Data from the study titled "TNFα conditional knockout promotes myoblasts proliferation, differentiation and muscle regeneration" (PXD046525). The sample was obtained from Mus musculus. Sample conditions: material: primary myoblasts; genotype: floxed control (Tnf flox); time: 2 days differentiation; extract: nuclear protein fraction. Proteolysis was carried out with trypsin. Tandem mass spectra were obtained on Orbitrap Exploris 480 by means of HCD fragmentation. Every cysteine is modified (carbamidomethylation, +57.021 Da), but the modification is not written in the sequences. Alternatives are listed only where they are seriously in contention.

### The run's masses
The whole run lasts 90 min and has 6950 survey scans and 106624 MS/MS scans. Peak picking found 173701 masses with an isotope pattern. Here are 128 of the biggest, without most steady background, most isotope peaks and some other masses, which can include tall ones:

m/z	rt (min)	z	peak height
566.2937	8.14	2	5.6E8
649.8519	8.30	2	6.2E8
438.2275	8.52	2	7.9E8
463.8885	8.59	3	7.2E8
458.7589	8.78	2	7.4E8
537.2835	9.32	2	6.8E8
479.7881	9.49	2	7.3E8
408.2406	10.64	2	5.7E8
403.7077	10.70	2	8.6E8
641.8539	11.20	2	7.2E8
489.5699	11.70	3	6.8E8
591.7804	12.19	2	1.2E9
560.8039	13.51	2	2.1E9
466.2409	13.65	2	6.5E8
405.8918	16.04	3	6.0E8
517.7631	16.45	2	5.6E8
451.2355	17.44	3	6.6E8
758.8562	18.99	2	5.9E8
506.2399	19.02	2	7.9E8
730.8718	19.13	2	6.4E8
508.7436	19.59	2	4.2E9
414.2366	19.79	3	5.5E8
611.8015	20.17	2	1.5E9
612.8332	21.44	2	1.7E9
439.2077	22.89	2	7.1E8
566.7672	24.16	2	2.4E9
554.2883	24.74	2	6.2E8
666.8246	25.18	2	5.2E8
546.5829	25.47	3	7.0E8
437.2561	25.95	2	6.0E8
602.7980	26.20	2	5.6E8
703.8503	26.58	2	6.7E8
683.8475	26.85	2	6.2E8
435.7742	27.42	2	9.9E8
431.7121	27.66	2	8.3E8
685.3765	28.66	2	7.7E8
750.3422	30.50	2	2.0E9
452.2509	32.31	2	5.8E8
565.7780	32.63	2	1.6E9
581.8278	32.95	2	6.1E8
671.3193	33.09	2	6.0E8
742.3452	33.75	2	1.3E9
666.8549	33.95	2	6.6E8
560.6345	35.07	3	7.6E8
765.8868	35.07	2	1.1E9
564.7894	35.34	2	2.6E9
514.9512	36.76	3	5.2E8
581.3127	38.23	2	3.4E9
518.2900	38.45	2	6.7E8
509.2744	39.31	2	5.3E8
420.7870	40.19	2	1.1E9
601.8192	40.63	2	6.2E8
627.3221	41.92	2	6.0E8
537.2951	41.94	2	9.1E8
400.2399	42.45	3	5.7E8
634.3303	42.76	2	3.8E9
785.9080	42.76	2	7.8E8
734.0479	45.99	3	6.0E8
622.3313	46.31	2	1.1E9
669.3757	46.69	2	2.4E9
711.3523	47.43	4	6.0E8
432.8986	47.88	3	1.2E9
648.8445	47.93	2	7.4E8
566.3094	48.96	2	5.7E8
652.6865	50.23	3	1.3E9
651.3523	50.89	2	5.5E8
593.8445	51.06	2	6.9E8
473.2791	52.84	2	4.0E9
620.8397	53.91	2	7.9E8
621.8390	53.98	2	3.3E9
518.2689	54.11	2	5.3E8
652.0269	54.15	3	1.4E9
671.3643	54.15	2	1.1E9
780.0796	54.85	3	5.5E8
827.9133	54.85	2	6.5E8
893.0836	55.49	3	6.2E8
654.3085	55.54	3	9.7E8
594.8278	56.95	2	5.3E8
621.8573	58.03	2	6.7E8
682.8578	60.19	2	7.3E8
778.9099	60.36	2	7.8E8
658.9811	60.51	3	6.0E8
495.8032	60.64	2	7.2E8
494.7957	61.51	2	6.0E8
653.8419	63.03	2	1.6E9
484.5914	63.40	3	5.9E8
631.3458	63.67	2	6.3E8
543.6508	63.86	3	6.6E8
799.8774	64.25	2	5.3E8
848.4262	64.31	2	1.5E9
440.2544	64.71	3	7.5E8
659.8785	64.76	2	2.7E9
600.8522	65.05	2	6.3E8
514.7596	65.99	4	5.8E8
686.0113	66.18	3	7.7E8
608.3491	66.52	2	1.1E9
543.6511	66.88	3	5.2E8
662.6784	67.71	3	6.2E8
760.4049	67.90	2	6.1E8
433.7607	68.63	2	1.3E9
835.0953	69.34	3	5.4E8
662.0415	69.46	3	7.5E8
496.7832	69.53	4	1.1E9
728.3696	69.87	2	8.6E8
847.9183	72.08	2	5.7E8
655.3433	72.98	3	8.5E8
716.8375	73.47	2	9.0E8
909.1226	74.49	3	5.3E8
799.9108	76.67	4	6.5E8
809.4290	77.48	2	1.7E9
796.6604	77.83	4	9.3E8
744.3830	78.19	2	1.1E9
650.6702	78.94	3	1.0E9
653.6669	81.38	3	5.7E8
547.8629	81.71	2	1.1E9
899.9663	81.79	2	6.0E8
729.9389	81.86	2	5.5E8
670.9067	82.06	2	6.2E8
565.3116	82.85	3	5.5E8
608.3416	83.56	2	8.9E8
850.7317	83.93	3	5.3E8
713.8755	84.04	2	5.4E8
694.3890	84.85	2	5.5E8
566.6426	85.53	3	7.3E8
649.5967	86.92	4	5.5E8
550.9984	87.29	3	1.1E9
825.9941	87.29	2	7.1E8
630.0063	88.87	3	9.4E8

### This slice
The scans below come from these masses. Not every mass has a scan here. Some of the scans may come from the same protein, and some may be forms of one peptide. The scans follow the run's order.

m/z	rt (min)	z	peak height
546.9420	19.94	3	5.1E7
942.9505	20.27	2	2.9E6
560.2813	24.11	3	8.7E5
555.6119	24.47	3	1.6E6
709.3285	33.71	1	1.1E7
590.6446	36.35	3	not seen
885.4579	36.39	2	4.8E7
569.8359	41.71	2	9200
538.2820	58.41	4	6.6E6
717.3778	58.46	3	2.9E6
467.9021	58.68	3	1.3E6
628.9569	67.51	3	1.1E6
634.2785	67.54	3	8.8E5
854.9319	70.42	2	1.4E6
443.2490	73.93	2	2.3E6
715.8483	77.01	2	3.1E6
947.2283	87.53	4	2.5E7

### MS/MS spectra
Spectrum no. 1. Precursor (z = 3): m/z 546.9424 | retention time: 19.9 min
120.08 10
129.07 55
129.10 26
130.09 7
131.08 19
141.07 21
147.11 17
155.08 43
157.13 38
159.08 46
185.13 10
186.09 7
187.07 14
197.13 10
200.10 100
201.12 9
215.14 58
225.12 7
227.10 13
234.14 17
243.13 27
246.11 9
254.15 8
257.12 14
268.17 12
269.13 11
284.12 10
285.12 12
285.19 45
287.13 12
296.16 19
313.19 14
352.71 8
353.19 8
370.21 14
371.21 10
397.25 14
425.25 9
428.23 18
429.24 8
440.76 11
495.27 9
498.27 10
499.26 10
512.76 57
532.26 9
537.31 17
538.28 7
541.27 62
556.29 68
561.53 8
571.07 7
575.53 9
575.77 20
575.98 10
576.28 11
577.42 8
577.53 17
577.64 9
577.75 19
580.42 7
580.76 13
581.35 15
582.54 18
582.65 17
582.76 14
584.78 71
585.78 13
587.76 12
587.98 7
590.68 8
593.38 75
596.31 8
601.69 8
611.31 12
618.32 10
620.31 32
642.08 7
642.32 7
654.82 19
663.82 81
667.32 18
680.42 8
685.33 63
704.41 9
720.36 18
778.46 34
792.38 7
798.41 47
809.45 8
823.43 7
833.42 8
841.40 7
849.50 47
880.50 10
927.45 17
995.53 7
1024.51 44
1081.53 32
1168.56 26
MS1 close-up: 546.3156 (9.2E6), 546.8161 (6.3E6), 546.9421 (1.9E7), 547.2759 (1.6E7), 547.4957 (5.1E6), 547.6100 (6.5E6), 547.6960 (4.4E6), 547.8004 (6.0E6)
ID: AGAISASGPELEGAGHSK, probability 0.99
Peak annotations: {"b3": 200.10, "y14^2": 663.82, "y12^2": 584.78, "y6": 556.29, "y7": 685.33, "y11^2": 541.27, "y10^2": 512.76, "b2": 129.07, "y8": 798.41, "int SA": 159.08, "a4": 285.19, "y10": 1024.51, "int GP": 155.08, "int AI-CO": 157.13, "y11": 1081.53, "y13^2": 620.31, "y1-H2O": 129.10, "y12": 1168.56, "int SA-H2O": 141.07, "int SA-CO": 131.08, "y14-H2O^2": 654.82, "y4": 428.23, "y15^2": 720.36, "y7-H2O": 667.32, "y1": 147.11, "y2": 234.14, "y9": 927.45, "int EG": 187.07, "b4": 313.19, "int PE": 227.10, "int GPE": 284.12, "y5": 499.26, "int AI": 185.13, "y3": 371.21, "int IS": 201.12, "int SAS": 246.11, "y11-H2O^2": 532.26, "int GAG": 186.09, "y1-NH3": 130.09, "b10": 841.40}
Probable second peptide in the scan: ELAGQPVHLK, 2+, precursor 546.32. Ions: b2 243.13, y3 397.25, y5 593.38, y7 778.46, y8 849.50

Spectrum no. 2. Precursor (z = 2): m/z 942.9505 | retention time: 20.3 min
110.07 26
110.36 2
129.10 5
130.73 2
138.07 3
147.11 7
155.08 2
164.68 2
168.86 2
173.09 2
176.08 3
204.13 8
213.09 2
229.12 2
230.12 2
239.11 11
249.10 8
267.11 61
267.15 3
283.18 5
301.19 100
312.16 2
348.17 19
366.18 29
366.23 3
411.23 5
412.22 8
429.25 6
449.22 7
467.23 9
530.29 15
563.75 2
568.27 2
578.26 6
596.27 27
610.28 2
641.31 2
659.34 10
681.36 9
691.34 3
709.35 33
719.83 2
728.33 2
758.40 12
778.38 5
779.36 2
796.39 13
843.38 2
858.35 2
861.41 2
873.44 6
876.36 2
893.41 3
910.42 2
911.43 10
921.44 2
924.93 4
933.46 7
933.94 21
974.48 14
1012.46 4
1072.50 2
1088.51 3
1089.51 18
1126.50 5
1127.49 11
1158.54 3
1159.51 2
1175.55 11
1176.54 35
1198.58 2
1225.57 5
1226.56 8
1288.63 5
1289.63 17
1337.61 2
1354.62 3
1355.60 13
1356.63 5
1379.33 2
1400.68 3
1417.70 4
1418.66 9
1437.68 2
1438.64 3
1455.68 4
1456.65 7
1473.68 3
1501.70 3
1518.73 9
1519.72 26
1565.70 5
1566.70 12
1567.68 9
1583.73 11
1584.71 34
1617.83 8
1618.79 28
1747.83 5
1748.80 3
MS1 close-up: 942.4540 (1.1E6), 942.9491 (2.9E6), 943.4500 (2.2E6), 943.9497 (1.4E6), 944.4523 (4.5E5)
ID: HEVTEISN[Deamidated]TDVETQPGK, probability 0.99
Peak annotations: {"y3": 301.19, "b2": 267.11, "y11": 1176.54, "b14": 1584.71, "b6": 709.35, "b3": 366.18, "y15": 1618.79, "b5": 596.27, "y14": 1519.72, "immonium H": 110.07, "p-H2O^2": 933.94, "b3-H2O": 348.17, "y10": 1089.51, "y12": 1289.63, "y5": 530.29, "y9": 974.48, "b7": 796.39, "b12": 1355.60, "y7": 758.40, "b14-H2O": 1566.70, "b10": 1127.49, "a2": 239.11, "y6": 659.34, "b4": 467.23, "a6": 681.36, "y13": 1418.66, "b14-NH3": 1567.68, "y4-NH3": 412.22, "b11": 1226.56, "b2-H2O": 249.10, "y2": 204.13, "y1": 147.11, "b13": 1456.65, "b4-H2O": 449.22, "b5-H2O": 578.26, "y8": 873.44, "y4": 429.25, "y16": 1747.83, "b7-H2O": 778.38, "y1-H2O": 129.10, "y4-H2O": 411.23, "y3-H2O": 283.18, "b9": 1012.46, "b6-H2O": 691.34, "y14-H2O": 1501.70, "b13-H2O": 1438.64, "int EV": 229.12, "int PG": 155.08, "b13-H2O^2": 719.83, "int TQ": 230.12, "a5": 568.27, "y11-NH3": 1159.51}

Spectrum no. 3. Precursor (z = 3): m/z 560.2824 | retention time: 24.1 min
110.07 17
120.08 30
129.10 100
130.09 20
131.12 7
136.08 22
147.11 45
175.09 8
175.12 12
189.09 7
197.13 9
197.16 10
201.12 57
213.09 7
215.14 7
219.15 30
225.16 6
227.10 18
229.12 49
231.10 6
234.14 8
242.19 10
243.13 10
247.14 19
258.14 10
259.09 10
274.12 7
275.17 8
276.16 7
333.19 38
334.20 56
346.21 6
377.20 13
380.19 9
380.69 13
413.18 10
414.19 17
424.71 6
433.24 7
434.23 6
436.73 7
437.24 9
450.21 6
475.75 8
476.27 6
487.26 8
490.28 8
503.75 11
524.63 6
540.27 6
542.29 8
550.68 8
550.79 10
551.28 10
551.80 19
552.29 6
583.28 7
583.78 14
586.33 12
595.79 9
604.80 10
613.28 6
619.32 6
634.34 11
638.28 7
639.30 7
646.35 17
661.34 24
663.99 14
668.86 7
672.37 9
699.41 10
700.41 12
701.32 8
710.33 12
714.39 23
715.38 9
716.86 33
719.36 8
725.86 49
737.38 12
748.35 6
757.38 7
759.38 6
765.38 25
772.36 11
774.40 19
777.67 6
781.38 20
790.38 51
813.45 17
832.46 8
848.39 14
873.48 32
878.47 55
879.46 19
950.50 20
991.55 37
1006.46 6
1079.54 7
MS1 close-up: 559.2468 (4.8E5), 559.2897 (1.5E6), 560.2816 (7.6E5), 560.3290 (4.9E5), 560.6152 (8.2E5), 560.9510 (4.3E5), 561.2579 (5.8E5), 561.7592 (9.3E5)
ID: VEELEEHVSHLTEK, probability 0.99
Peak annotations: {"y1-H2O": 129.10, "a2": 201.12, "y13^2": 790.38, "b2": 229.12, "y12^2": 725.86, "y1": 147.11, "y12-H2O^2": 716.86, "y11^2": 661.34, "y6": 714.39, "y1-NH3": 130.09, "y8": 950.50, "y13-H2O^2": 781.38, "immonium H": 110.07, "y7": 813.45, "b7-H2O": 848.39, "y3": 377.20, "y10^2": 604.80, "y2-H2O": 258.14, "y10-H2O^2": 595.79, "y8^2": 475.75, "y4": 490.28, "y2": 276.16, "y9": 1079.54, "y9^2": 540.27}
Probable second peptide in the scan: KLLMTVESAK, 2+, precursor 560.33. Ions: b2 242.19, y4 434.23, y6 634.34, y7 765.38, y8 878.47, y9 991.55

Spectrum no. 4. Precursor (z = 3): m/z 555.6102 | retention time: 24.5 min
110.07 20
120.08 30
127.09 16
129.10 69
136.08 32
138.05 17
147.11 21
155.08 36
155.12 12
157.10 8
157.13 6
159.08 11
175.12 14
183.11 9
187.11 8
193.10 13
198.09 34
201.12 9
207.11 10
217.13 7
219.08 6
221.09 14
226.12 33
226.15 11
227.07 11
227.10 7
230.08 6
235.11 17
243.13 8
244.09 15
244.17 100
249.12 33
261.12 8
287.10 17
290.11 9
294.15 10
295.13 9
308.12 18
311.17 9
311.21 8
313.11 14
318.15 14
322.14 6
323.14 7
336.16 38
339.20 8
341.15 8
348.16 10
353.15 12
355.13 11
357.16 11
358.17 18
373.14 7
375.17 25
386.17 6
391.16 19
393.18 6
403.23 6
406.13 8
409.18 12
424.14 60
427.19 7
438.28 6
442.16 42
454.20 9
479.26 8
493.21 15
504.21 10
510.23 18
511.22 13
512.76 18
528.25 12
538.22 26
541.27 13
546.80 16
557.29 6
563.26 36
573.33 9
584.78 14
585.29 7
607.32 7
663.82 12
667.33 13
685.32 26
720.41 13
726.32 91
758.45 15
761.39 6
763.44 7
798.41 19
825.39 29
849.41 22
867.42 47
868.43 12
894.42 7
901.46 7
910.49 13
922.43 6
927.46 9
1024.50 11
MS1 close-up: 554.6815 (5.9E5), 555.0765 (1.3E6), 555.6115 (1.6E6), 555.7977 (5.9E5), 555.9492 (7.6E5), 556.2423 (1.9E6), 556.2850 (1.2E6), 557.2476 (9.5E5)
Relative to scan 1, this peptide measures about 26.00 Da heavier. The peaks in common include that scan's y7, y8, y9, y10, y10^2, y11^2, y12^2 and y14^2. Moved by the same mass: scan 1's b10 to 867.42.
ID: [Delta:H(2)C(2)]-AGAISASGPELEGAGHSK, probability 0.85
Peak annotations: {"y1-H2O": 129.10, "b10": 867.42, "b2": 155.08, "b3": 226.12, "y7": 685.32, "b10-H2O": 849.41, "y1": 147.11, "immonium H": 110.07, "y8": 798.41, "y10^2": 512.76, "a2": 127.09, "y12^2": 584.78, "y11^2": 541.27, "y14^2": 663.82, "y10": 1024.50, "y9": 927.46, "b4": 339.20, "a4": 311.21, "b6-H2O": 479.26}

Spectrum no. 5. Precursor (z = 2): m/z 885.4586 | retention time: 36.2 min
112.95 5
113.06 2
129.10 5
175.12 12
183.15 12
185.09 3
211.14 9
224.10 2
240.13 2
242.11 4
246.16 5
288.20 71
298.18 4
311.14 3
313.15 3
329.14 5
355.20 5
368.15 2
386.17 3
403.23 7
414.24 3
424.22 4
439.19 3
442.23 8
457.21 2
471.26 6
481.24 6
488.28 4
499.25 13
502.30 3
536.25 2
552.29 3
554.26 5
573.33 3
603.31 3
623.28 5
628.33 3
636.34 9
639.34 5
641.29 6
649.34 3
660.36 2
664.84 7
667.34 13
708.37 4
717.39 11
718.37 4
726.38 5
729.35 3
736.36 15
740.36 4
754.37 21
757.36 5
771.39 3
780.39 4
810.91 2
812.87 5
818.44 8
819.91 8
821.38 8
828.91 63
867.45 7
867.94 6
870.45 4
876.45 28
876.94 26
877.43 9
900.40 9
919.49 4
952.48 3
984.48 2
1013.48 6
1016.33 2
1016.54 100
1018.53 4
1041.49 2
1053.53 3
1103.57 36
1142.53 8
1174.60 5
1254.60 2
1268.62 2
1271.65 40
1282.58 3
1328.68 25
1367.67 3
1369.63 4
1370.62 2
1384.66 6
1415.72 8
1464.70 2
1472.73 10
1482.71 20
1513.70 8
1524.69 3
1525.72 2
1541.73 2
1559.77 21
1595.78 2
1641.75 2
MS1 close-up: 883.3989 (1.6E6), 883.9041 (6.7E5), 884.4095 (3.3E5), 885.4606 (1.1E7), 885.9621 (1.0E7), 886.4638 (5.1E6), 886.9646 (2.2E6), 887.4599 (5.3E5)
ID: LPSGSGPASPTTGSAVDIR, probability 0.99
Peak annotations: {"y10": 1016.54, "y2": 288.20, "y18^2": 828.91, "y13": 1271.65, "y11": 1103.57, "p-H2O^2": 876.45, "p-NH3^2": 876.94, "y14": 1328.68, "y17": 1559.77, "b9": 754.37, "b17": 1482.71, "b9-H2O": 736.36, "b6": 499.25, "b8": 667.34, "y1": 175.12, "a2": 183.15, "y7": 717.39, "y16": 1472.73, "b2": 211.14, "y13^2": 636.34, "y15": 1415.72, "y8": 818.44, "y18-H2O^2": 819.91, "b5": 442.23, "y14^2": 664.84, "y3": 403.23, "a6": 471.26, "b6-H2O": 481.24, "int PSGS": 329.14, "y12": 1174.60, "b4": 355.20, "a8": 639.34, "a9": 726.38, "int PSG": 242.11, "y17^2": 780.39, "y15^2": 708.37, "y9": 919.49, "b3": 298.18, "b5-H2O": 424.22, "int PS": 185.09, "b16": 1367.67, "y17-H2O^2": 771.39, "int SGPA": 313.15, "int PSGSG": 386.17, "b12": 1053.53, "b11": 952.48, "y5": 573.33, "y4": 502.30, "a5": 414.24, "b8-H2O": 649.34, "y11^2": 552.29, "b18": 1595.78, "b17-H2O": 1464.70, "b15": 1268.62, "y6": 660.36, "int PSG-H2O": 224.10, "y17-H2O": 1541.73}
Probable second peptide in the scan: KQELEEICHDLEAR, 2+, precursor 885.43. Ions: y2 246.16, y4 488.28, y5 603.31, b5 628.33, y6 740.36, y7 900.40, y8 1013.48, y9 1142.53, b10 1282.58, y11 1384.66, y12 1513.70, y13 1641.75

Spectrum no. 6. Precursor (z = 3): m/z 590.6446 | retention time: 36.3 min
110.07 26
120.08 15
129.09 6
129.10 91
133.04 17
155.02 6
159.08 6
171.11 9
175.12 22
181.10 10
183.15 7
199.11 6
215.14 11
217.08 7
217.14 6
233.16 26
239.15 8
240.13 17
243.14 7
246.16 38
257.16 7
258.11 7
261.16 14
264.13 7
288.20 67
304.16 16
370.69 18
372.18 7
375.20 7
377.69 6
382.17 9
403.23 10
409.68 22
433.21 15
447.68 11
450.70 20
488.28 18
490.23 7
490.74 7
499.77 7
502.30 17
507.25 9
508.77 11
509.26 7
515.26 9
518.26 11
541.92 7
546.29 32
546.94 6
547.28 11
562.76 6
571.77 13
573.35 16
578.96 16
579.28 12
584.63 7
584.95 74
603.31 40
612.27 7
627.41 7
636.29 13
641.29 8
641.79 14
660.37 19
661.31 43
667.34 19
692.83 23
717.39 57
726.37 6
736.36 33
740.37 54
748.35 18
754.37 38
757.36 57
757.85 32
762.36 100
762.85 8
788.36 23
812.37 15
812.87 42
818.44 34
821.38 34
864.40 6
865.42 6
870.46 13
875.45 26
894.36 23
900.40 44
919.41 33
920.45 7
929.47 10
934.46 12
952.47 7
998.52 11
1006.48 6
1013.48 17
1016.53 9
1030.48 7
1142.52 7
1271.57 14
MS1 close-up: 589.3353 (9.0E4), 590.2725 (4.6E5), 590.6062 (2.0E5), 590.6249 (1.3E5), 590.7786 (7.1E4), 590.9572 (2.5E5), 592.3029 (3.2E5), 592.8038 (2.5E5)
Same neutral mass as scan 5, in a different charge state and at about the same time. The peaks in common include scan 5's y1, y2, y3, y4, y6, y7, y8 and y10.
ID: LPSGSGPASPTTGSAVDIR, probability 0.90
Peak annotations: {"y2": 288.20, "y7": 717.39, "b9": 754.37, "y8": 818.44, "b9-H2O": 736.36, "y1": 175.12, "b8": 667.34, "y6": 660.37, "y4": 502.30, "b11-H2O": 934.46, "y10^2": 508.77, "y10-H2O": 998.52, "y3": 403.23, "y10": 1016.53, "b11": 952.47, "a2": 183.15, "y10-H2O^2": 499.77, "y4-NH3^2": 243.14, "a9": 726.37}
Probable second peptide in the scan: KQELEEICHDLEAR, 3+, precursor 590.62. Ions: y2 246.16, b2 257.16, y3 375.20, y4 488.28, y5 603.31, y6 740.37, b7 870.46, y7 900.40, y8 1013.48, b8 1030.48, y10 1271.57

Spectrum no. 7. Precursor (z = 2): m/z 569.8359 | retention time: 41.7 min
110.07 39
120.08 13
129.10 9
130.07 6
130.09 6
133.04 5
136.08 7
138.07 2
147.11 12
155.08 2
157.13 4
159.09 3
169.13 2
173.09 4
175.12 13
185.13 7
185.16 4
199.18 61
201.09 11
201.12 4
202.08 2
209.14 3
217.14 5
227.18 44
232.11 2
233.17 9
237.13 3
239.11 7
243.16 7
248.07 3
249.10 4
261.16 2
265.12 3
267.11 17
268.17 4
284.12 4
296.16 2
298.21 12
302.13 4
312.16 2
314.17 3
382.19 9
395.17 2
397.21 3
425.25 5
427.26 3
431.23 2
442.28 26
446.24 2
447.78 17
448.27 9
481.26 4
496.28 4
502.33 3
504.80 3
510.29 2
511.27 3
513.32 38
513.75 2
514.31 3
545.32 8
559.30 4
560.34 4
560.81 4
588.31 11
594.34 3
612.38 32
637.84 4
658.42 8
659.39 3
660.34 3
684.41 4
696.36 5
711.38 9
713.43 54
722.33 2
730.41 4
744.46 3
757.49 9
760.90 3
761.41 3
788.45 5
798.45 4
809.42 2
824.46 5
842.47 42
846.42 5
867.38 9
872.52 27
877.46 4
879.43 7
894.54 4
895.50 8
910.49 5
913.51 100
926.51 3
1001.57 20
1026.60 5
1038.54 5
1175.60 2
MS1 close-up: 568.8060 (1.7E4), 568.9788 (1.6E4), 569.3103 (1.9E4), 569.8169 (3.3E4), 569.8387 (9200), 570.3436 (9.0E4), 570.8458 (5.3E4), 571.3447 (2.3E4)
ID: MLHVLPSTIK, probability 0.90
Peak annotations: {"immonium H": 110.07, "y8^2": 447.78, "y1": 147.11, "y1-H2O": 129.10, "y7": 757.49, "b3": 382.19, "y5": 545.32, "y6": 658.42, "y1-NH3": 130.09, "a2": 217.14, "y8": 894.54, "b4": 481.26, "b5": 594.34, "b8-H2O^2": 431.23}
Probable second peptide in the scan: HEGALETLLR, 2+, precursor 569.81. Ions: y1 175.12, b2 267.11, b4 395.17, y4 502.33, y6 744.46, y8 872.52, y9 1001.57

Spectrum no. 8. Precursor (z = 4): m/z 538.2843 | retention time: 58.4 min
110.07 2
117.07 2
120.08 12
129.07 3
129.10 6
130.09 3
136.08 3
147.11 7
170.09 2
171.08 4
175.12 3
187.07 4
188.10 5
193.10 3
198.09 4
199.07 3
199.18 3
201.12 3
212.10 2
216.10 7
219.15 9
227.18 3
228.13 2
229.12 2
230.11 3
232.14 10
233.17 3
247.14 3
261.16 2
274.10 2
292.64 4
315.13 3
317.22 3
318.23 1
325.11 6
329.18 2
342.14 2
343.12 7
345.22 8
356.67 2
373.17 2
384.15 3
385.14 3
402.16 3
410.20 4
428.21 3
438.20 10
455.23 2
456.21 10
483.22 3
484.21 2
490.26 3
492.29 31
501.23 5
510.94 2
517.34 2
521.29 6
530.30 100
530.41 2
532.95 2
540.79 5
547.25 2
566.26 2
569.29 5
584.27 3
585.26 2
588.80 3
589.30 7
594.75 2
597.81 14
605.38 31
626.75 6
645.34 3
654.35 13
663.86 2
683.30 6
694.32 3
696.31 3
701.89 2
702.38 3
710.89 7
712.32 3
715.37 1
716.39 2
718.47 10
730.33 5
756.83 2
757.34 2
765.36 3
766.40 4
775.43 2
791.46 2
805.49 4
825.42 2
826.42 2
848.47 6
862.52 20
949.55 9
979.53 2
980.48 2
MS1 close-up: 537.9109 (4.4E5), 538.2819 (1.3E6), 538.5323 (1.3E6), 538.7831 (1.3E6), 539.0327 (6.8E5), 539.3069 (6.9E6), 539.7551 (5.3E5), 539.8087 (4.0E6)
ID: QSGEVTQLLNTMGHHTVGLK, probability 0.99
Peak annotations: {"y11^2": 597.81, "y12^2": 654.35, "y13^2": 710.89, "b2": 216.10, "y11-NH3^2": 589.30, "y1": 147.11, "y1-H2O": 129.10, "y8": 848.47, "a2": 188.10, "y10^2": 540.79, "b5": 501.23, "b7": 730.33, "b2-H2O": 198.09, "y14-NH3^2": 766.40, "b4-H2O": 384.15, "b5-H2O": 483.22, "b2-NH3": 199.07, "y12-H2O^2": 645.34, "b7-H2O": 712.32, "y1-NH3": 130.09, "y3": 317.22, "b6-H2O": 584.27, "y9^2": 490.26, "y13-NH3^2": 702.38, "y11-H2O^2": 588.80, "b4-NH3": 385.14, "b4": 402.16, "int SGE": 274.10, "y7": 791.46, "y13-H2O^2": 701.89, "immonium H": 110.07, "int SGEV": 373.17, "b5-NH3": 484.21, "int VTQ": 329.18, "b6-NH3": 585.26, "y5": 517.34}

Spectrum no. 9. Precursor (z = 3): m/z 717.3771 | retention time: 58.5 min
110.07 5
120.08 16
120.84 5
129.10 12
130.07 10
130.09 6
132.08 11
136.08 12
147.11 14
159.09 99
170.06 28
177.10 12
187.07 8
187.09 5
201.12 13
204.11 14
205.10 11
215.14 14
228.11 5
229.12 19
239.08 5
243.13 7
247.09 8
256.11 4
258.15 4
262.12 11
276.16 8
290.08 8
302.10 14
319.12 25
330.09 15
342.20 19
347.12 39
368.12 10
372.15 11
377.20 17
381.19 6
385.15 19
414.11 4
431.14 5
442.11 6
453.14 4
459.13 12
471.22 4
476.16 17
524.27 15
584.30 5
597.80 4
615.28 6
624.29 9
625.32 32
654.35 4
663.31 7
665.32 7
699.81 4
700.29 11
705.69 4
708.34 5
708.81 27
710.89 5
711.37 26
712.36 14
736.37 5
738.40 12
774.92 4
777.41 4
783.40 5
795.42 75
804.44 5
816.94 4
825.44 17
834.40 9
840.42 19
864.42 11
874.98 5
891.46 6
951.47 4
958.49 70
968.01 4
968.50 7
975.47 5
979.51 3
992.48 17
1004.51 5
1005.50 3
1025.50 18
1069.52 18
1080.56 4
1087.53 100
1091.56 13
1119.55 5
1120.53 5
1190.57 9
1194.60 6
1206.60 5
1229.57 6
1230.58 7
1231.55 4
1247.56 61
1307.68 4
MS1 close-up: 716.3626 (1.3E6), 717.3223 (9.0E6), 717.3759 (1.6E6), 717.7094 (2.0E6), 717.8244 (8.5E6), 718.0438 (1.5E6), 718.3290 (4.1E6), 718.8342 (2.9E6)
The same neutral mass as scan 8, in a different charge state and at about the same time. The peaks in common include that scan's y1, y11^2, y12^2 and y13^2.
ID: QSGEVTQLLNTMGHHTVGLK, probability 0.90
Peak annotations: {"p-H2O^3": 711.37, "y15^2": 825.44, "y1": 147.11, "y1-H2O": 129.10, "y1-NH3": 130.09, "y11": 1194.60, "y16^2": 874.98, "y13^2": 710.89, "immonium H": 110.07, "y12^2": 654.35, "y11^2": 597.80, "y14^2": 774.92, "y15-NH3^2": 816.94, "y18^2": 968.01, "y12": 1307.68, "y10": 1080.56, "y9": 979.51}

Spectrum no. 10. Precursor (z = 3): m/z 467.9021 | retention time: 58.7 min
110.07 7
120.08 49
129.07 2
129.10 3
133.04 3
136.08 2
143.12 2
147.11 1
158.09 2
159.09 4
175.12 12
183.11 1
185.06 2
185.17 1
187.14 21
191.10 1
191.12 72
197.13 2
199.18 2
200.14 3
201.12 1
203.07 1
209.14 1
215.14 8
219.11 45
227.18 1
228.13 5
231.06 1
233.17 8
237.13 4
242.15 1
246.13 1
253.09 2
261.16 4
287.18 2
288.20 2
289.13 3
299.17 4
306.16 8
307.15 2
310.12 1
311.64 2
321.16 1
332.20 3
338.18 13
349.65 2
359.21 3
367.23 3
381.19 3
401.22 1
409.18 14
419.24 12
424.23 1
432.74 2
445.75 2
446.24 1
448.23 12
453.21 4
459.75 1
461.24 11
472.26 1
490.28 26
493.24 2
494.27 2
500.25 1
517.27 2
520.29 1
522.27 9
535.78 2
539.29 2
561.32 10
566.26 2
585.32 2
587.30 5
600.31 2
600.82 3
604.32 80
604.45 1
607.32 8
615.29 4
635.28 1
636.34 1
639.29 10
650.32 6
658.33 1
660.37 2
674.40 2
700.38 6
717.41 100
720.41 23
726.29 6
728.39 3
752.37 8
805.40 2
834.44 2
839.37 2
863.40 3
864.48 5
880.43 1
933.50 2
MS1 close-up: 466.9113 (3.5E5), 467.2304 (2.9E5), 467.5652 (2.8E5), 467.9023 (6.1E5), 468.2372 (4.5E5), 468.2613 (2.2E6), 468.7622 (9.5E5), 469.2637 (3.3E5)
ID: DDVHVCILCLR via the M+2 peak, probability 0.90
Peak annotations: {"y1": 175.12, "y3": 448.23, "y4": 561.32, "immonium H": 110.07, "b6": 726.29, "immonium C(cam)": 133.04, "y1-NH3": 158.09, "b5": 566.26, "b7": 839.37, "y7": 933.50, "y5": 674.40, "y2": 288.20, "y9^2": 585.32, "y8^2": 535.78, "b2": 231.06, "a2": 203.07}

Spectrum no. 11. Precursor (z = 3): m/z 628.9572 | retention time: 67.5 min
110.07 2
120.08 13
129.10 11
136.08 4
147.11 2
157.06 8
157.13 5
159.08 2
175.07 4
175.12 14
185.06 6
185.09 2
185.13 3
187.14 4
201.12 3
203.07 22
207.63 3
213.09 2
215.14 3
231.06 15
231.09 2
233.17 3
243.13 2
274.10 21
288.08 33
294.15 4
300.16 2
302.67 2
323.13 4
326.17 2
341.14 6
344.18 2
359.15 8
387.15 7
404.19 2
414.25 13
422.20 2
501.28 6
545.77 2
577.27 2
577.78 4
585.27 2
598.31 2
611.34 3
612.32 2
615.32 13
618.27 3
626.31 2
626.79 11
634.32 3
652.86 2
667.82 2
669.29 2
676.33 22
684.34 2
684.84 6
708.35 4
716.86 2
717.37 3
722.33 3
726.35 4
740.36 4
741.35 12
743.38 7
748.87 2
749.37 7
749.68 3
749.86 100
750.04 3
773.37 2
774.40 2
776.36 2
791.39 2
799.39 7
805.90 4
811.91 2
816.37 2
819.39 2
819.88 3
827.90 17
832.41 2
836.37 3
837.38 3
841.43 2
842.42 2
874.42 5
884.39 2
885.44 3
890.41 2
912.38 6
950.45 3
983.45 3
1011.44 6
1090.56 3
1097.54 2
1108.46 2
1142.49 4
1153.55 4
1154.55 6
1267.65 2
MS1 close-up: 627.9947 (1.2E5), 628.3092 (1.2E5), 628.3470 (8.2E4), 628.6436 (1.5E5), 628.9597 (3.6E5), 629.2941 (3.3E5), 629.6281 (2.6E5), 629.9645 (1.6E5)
ID: DDGVFVQEVMQNSPAAR + a sodium ion in place of a proton (+21.982 Da) (site open), probability 0.90
Peak annotations: {"y13^2": 749.86, "b3": 288.08, "y12^2": 676.33, "a2": 203.07, "y15^2": 827.90, "b2": 231.06, "y1": 175.12, "immonium F": 120.08, "y6": 615.32, "y4": 414.25, "y13-NH3^2": 741.35, "y11^2": 626.79, "y7": 743.38, "y14^2": 799.39, "y5": 501.28, "b8": 912.38, "b9": 1011.44, "y8": 874.42, "b10": 1142.49, "y7-NH3": 726.35, "a9": 983.45, "y15-NH3^2+i": 819.88, "y4^2": 207.63, "y11-NH3^2": 618.27, "y12-NH3^2": 667.82, "y15-NH3^2": 819.39, "int SP": 185.09}

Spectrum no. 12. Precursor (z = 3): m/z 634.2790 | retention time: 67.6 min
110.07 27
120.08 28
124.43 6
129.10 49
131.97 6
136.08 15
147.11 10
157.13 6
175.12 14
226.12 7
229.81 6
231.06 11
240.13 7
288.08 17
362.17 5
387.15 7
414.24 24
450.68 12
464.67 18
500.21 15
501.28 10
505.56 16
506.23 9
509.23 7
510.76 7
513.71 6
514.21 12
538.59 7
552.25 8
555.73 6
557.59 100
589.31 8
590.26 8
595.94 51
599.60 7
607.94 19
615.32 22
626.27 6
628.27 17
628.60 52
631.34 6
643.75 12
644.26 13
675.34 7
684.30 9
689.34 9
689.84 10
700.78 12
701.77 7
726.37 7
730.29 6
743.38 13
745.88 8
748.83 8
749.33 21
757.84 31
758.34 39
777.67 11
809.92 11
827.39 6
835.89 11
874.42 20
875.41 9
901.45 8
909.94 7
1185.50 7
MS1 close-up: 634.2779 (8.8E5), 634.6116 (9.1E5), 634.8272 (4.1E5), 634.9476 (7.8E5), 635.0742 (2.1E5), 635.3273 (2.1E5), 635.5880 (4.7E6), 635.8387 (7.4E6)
Relative to scan 11, the neutral mass is about 15.97 Da heavier. Recurring here: that scan's b2, b3, y1, y4, y5, y6, y7 and y8. Shifted by that mass, divided by the ion's charge: that scan's y12^2 to 684.30, y13^2 to 757.84, y15^2 to 835.89.
ID: DDGVFVQEVMQNSPAAR with a calcium ion in place of two protons (+37.947 Da); the site is not settled, probability 0.90
Peak annotations: {"y15^3": 557.59, "p-NH3^3": 628.60, "y16^3": 595.94, "y13^2": 757.84, "immonium F": 120.08, "y4": 414.24, "y6": 615.32, "y13-NH3^2": 749.33, "y8": 874.42, "p-H2O^3": 628.27, "b3": 288.08, "y1": 175.12, "y7": 743.38, "y15^2": 835.89, "b2": 231.06, "y5": 501.28, "y12^2": 684.30, "y13-H2O^2": 748.83, "int PAA": 240.13, "y14^3": 538.59, "b4": 387.15, "y11-NH3^2": 626.27}

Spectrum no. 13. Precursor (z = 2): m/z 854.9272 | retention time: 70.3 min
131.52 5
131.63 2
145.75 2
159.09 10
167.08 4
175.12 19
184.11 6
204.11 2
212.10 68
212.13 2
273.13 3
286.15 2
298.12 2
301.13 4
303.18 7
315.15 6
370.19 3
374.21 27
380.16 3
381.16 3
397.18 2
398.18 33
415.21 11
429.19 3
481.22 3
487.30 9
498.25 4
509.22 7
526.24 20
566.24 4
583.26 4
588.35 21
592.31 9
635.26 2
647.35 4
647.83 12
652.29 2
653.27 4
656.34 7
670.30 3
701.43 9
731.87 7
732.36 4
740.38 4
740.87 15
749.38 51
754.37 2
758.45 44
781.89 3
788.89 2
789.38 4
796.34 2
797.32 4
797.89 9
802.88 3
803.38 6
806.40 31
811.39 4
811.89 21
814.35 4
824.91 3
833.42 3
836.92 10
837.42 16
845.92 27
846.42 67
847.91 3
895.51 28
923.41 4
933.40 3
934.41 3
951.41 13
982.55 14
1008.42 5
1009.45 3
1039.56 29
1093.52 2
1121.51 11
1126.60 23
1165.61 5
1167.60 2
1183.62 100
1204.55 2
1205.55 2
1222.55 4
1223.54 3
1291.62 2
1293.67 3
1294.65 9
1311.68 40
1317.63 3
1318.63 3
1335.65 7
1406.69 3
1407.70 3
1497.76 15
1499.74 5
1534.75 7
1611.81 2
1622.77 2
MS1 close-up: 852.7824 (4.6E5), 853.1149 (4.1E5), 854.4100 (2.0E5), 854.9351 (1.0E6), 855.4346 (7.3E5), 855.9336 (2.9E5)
ID: PNWQGSGSHGLTIAQR, probability 0.99
Peak annotations: {"y12": 1183.62, "b2": 212.10, "p-NH3^2": 846.42, "y14^2": 749.38, "y7": 758.45, "y13": 1311.68, "b3": 398.18, "y15^2": 806.40, "y10": 1039.56, "y8": 895.51, "y3": 374.21, "p-H2O^2": 845.92, "y11": 1126.60, "y5": 588.35, "b4": 526.24, "y1": 175.12, "y14": 1497.76, "y14-NH3^2": 740.87, "y9": 982.55, "b9": 951.41, "y13-NH3^2": 647.83, "b11": 1121.51, "immonium W": 159.09, "y4": 487.30, "y15-NH3^2": 797.89, "y13-NH3": 1294.65, "y6": 701.43, "y12^2": 592.31, "b13": 1335.65, "y2": 303.18, "y13^2": 656.34, "b15": 1534.75, "b4-NH3": 509.22, "a2": 184.11, "int WQ": 315.15, "b10": 1008.42, "y12-H2O": 1165.61, "b8-NH3": 797.32, "b5-NH3": 566.24, "b12": 1222.55, "a4": 498.25, "b5": 583.26, "b8": 814.35, "b6-NH3": 653.27, "y14-H2O^2": 740.38, "a9": 923.41, "int NW": 301.13, "b13-H2O+i": 1318.63, "b3-NH3": 381.16, "b6": 670.30, "b14+i": 1407.70, "y13-H2O": 1293.67, "b9-H2O": 933.40, "b14": 1406.69, "int NW-CO": 273.13, "a3": 370.19, "b13-H2O": 1317.63, "int NWQ": 429.19, "b8-H2O": 796.34, "y15": 1611.81, "a11": 1093.52, "b12-H2O+i": 1205.55, "b12-H2O": 1204.55, "y2-NH3": 286.15, "b6-H2O": 652.29}

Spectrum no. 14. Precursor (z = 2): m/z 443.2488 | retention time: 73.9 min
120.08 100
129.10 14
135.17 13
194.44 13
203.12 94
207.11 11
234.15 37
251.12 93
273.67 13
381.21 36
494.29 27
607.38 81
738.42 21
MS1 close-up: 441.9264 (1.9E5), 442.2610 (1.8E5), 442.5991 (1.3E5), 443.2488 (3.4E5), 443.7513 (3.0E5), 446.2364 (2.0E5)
ID: FMLLFSK, probability 0.99
Peak annotations: {"immonium F": 120.08, "a2": 251.12, "y5": 607.38, "y2": 234.15, "y3": 381.21, "y4": 494.29, "y6": 738.42, "y1-H2O": 129.10}

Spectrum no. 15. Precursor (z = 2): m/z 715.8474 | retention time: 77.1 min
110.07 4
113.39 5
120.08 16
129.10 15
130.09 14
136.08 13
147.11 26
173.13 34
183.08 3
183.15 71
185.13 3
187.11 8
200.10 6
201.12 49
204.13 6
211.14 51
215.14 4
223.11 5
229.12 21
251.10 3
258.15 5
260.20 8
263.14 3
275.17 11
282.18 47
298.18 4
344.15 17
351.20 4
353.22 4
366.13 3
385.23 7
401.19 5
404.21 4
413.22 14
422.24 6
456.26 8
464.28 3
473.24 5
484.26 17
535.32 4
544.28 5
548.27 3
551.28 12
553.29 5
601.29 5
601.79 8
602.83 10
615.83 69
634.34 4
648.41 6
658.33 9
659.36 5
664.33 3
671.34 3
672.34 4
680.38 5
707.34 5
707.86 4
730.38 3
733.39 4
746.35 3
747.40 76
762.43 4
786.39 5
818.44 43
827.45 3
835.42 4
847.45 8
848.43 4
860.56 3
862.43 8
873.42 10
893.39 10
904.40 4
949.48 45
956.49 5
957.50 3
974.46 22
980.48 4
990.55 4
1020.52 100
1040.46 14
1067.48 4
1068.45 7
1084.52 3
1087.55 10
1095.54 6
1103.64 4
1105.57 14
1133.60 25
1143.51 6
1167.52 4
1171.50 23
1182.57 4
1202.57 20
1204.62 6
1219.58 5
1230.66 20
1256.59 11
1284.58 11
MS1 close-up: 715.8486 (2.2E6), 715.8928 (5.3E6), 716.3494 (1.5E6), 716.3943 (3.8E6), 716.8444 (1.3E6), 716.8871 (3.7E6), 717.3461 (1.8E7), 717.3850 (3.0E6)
ID: DIDITSPEFMIK plus a sodium ion in place of a proton (+21.982 Da), site not determined, probability 0.90
Peak annotations: {"a2": 201.12, "y1": 147.11, "b10": 1171.50, "y8": 974.46, "b2": 229.12, "y10": 1202.57, "b3": 344.15, "immonium F": 120.08, "y1-H2O": 129.10, "b9": 1040.46, "y1-NH3": 130.09, "b11": 1284.58, "a11": 1256.59, "b8": 893.39, "y7": 873.42, "y9": 1087.55, "y11^2": 658.33, "y2": 260.20, "y10^2": 601.79, "a10": 1143.51, "y9^2": 544.28, "y6": 786.39, "p-NH3^2": 707.34}

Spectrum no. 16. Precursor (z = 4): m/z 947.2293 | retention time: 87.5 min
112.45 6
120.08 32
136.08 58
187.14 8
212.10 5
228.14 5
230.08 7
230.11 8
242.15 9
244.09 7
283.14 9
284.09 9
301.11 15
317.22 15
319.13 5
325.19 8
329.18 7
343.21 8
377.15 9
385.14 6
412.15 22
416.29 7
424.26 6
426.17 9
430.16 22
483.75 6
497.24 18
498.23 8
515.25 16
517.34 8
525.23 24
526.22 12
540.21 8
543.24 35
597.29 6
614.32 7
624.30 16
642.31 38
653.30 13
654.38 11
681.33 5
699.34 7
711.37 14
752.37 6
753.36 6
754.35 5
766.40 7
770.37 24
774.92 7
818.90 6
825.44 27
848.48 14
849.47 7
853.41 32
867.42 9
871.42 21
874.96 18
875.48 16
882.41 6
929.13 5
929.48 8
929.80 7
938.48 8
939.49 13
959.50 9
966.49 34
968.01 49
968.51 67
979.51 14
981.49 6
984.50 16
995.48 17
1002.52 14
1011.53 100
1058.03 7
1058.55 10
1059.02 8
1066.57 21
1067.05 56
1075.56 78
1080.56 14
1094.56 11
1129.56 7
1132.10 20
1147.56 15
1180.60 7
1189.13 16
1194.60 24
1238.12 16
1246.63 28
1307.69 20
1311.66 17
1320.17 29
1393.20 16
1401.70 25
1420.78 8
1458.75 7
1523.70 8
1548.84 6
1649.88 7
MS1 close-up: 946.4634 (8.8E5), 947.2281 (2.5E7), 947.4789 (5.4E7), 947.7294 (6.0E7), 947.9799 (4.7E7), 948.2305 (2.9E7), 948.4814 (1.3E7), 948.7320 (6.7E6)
Compared with scan 9, this peptide measures about 1635.78 Da heavier. The peaks in common include scan 9's y9, y10, y11, y12, y14^2, y15^2 and y18^2.
ID: EGDQIVGATIYFDNLQSGEVTQLLNTMGHHTVGLK, probability 0.99
Peak annotations: {"y19^2": 1011.53, "y20^2": 1075.56, "y18^2+i": 968.51, "immonium Y": 136.08, "y20-NH3^2": 1067.05, "y18^2": 968.01, "b6": 642.31, "b5": 543.24, "b10-H2O": 966.49, "immonium F": 120.08, "b9-H2O": 853.41, "y24^2": 1320.17, "y23^2": 1246.63, "y15^2": 825.44, "y25^2": 1401.70, "b8": 770.37, "y11": 1194.60, "b5-H2O": 525.23, "b4-H2O": 412.15, "b4": 430.16, "b9": 871.42, "y21^2": 1132.10, "y12": 1307.69, "y24-NH3^2": 1311.66, "y23-NH3^2": 1238.12, "b6-H2O": 624.30, "y22^2": 1189.13, "b10": 984.50, "y25-NH3^2": 1393.20, "a5": 515.25, "y3": 317.22, "int GDQ": 301.11, "b11": 1147.56, "y8": 848.48, "y10": 1080.56, "y19-H2O^2": 1002.52, "y9": 979.51, "y17^2": 939.49, "b5-NH3": 526.22, "int FDN": 377.15, "y18-NH3^2": 959.50, "int QI": 242.15, "int YFD": 426.17, "b3-H2O": 284.09, "y5": 517.34, "int YFDN": 540.21, "y13": 1420.78, "b14": 1523.70, "int TQ": 230.11, "b7": 699.34, "y14^2": 774.92, "b11-H2O": 1129.56, "a6": 614.32, "int DN": 230.08, "y15": 1649.88, "y4": 416.29, "int LQS": 329.18, "y22-NH3^2": 1180.60, "int DQ": 244.09, "y14": 1548.84, "int NL": 228.14, "int TQ-H2O": 212.10}

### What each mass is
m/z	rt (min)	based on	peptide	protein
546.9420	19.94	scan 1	AGAISASGPELEGAGHSK	Ahnak
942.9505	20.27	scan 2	HEVTEISN[Deamidated]TDVETQPGK	Ahnak
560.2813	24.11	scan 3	VEELEEHVSHLTEK	Fmnl3
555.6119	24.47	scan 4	[Delta:H(2)C(2)]-AGAISASGPELEGAGHSK	Ahnak
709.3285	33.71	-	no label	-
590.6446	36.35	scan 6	LPSGSGPASPTTGSAVDIR	Ahnak
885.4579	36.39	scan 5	LPSGSGPASPTTGSAVDIR	Ahnak
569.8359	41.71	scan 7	MLHVLPSTIK	Rbm19
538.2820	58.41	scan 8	QSGEVTQLLNTMGHHTVGLK	Ahnak
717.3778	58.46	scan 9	QSGEVTQLLNTMGHHTVGLK	Ahnak
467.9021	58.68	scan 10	DDVHVCILCLR via the M+2 peak	Fmnl3
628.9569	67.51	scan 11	DDGVFVQEVMQNSPAAR plus a sodium ion in place of a proton (+21.982 Da), site not determined	Ahnak
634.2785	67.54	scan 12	DDGVFVQEVMQNSPAAR with a calcium ion in place of two protons (+37.947 Da); the site is not settled	Ahnak
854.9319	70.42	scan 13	PNWQGSGSHGLTIAQR	Ahnak
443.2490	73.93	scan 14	FMLLFSK	Fmnl3
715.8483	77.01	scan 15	DIDITSPEFMIK plus a sodium ion in place of a proton (+21.982 Da), site not determined	Ahnak
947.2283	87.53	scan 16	EGDQIVGATIYFDNLQSGEVTQLLNTMGHHTVGLK	Ahnak

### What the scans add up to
- Scans 1, 2, 4, 5, 6, 8, 9, 11, 12, 13, 15 and 16: 8 peptides of AHNAK nucleoprotein (Ahnak, E9Q616). These scans cover residues 14-46, 52-86, 173-184, 188-204 and 209-245 of its 5656 residues.
- Scans 3, 10 and 14: 3 peptides of Formin-like protein 3 (Fmnl3, Q6ZPF4). These scans cover residues 222-232, 398-411 and 713-719 of its 1028 residues.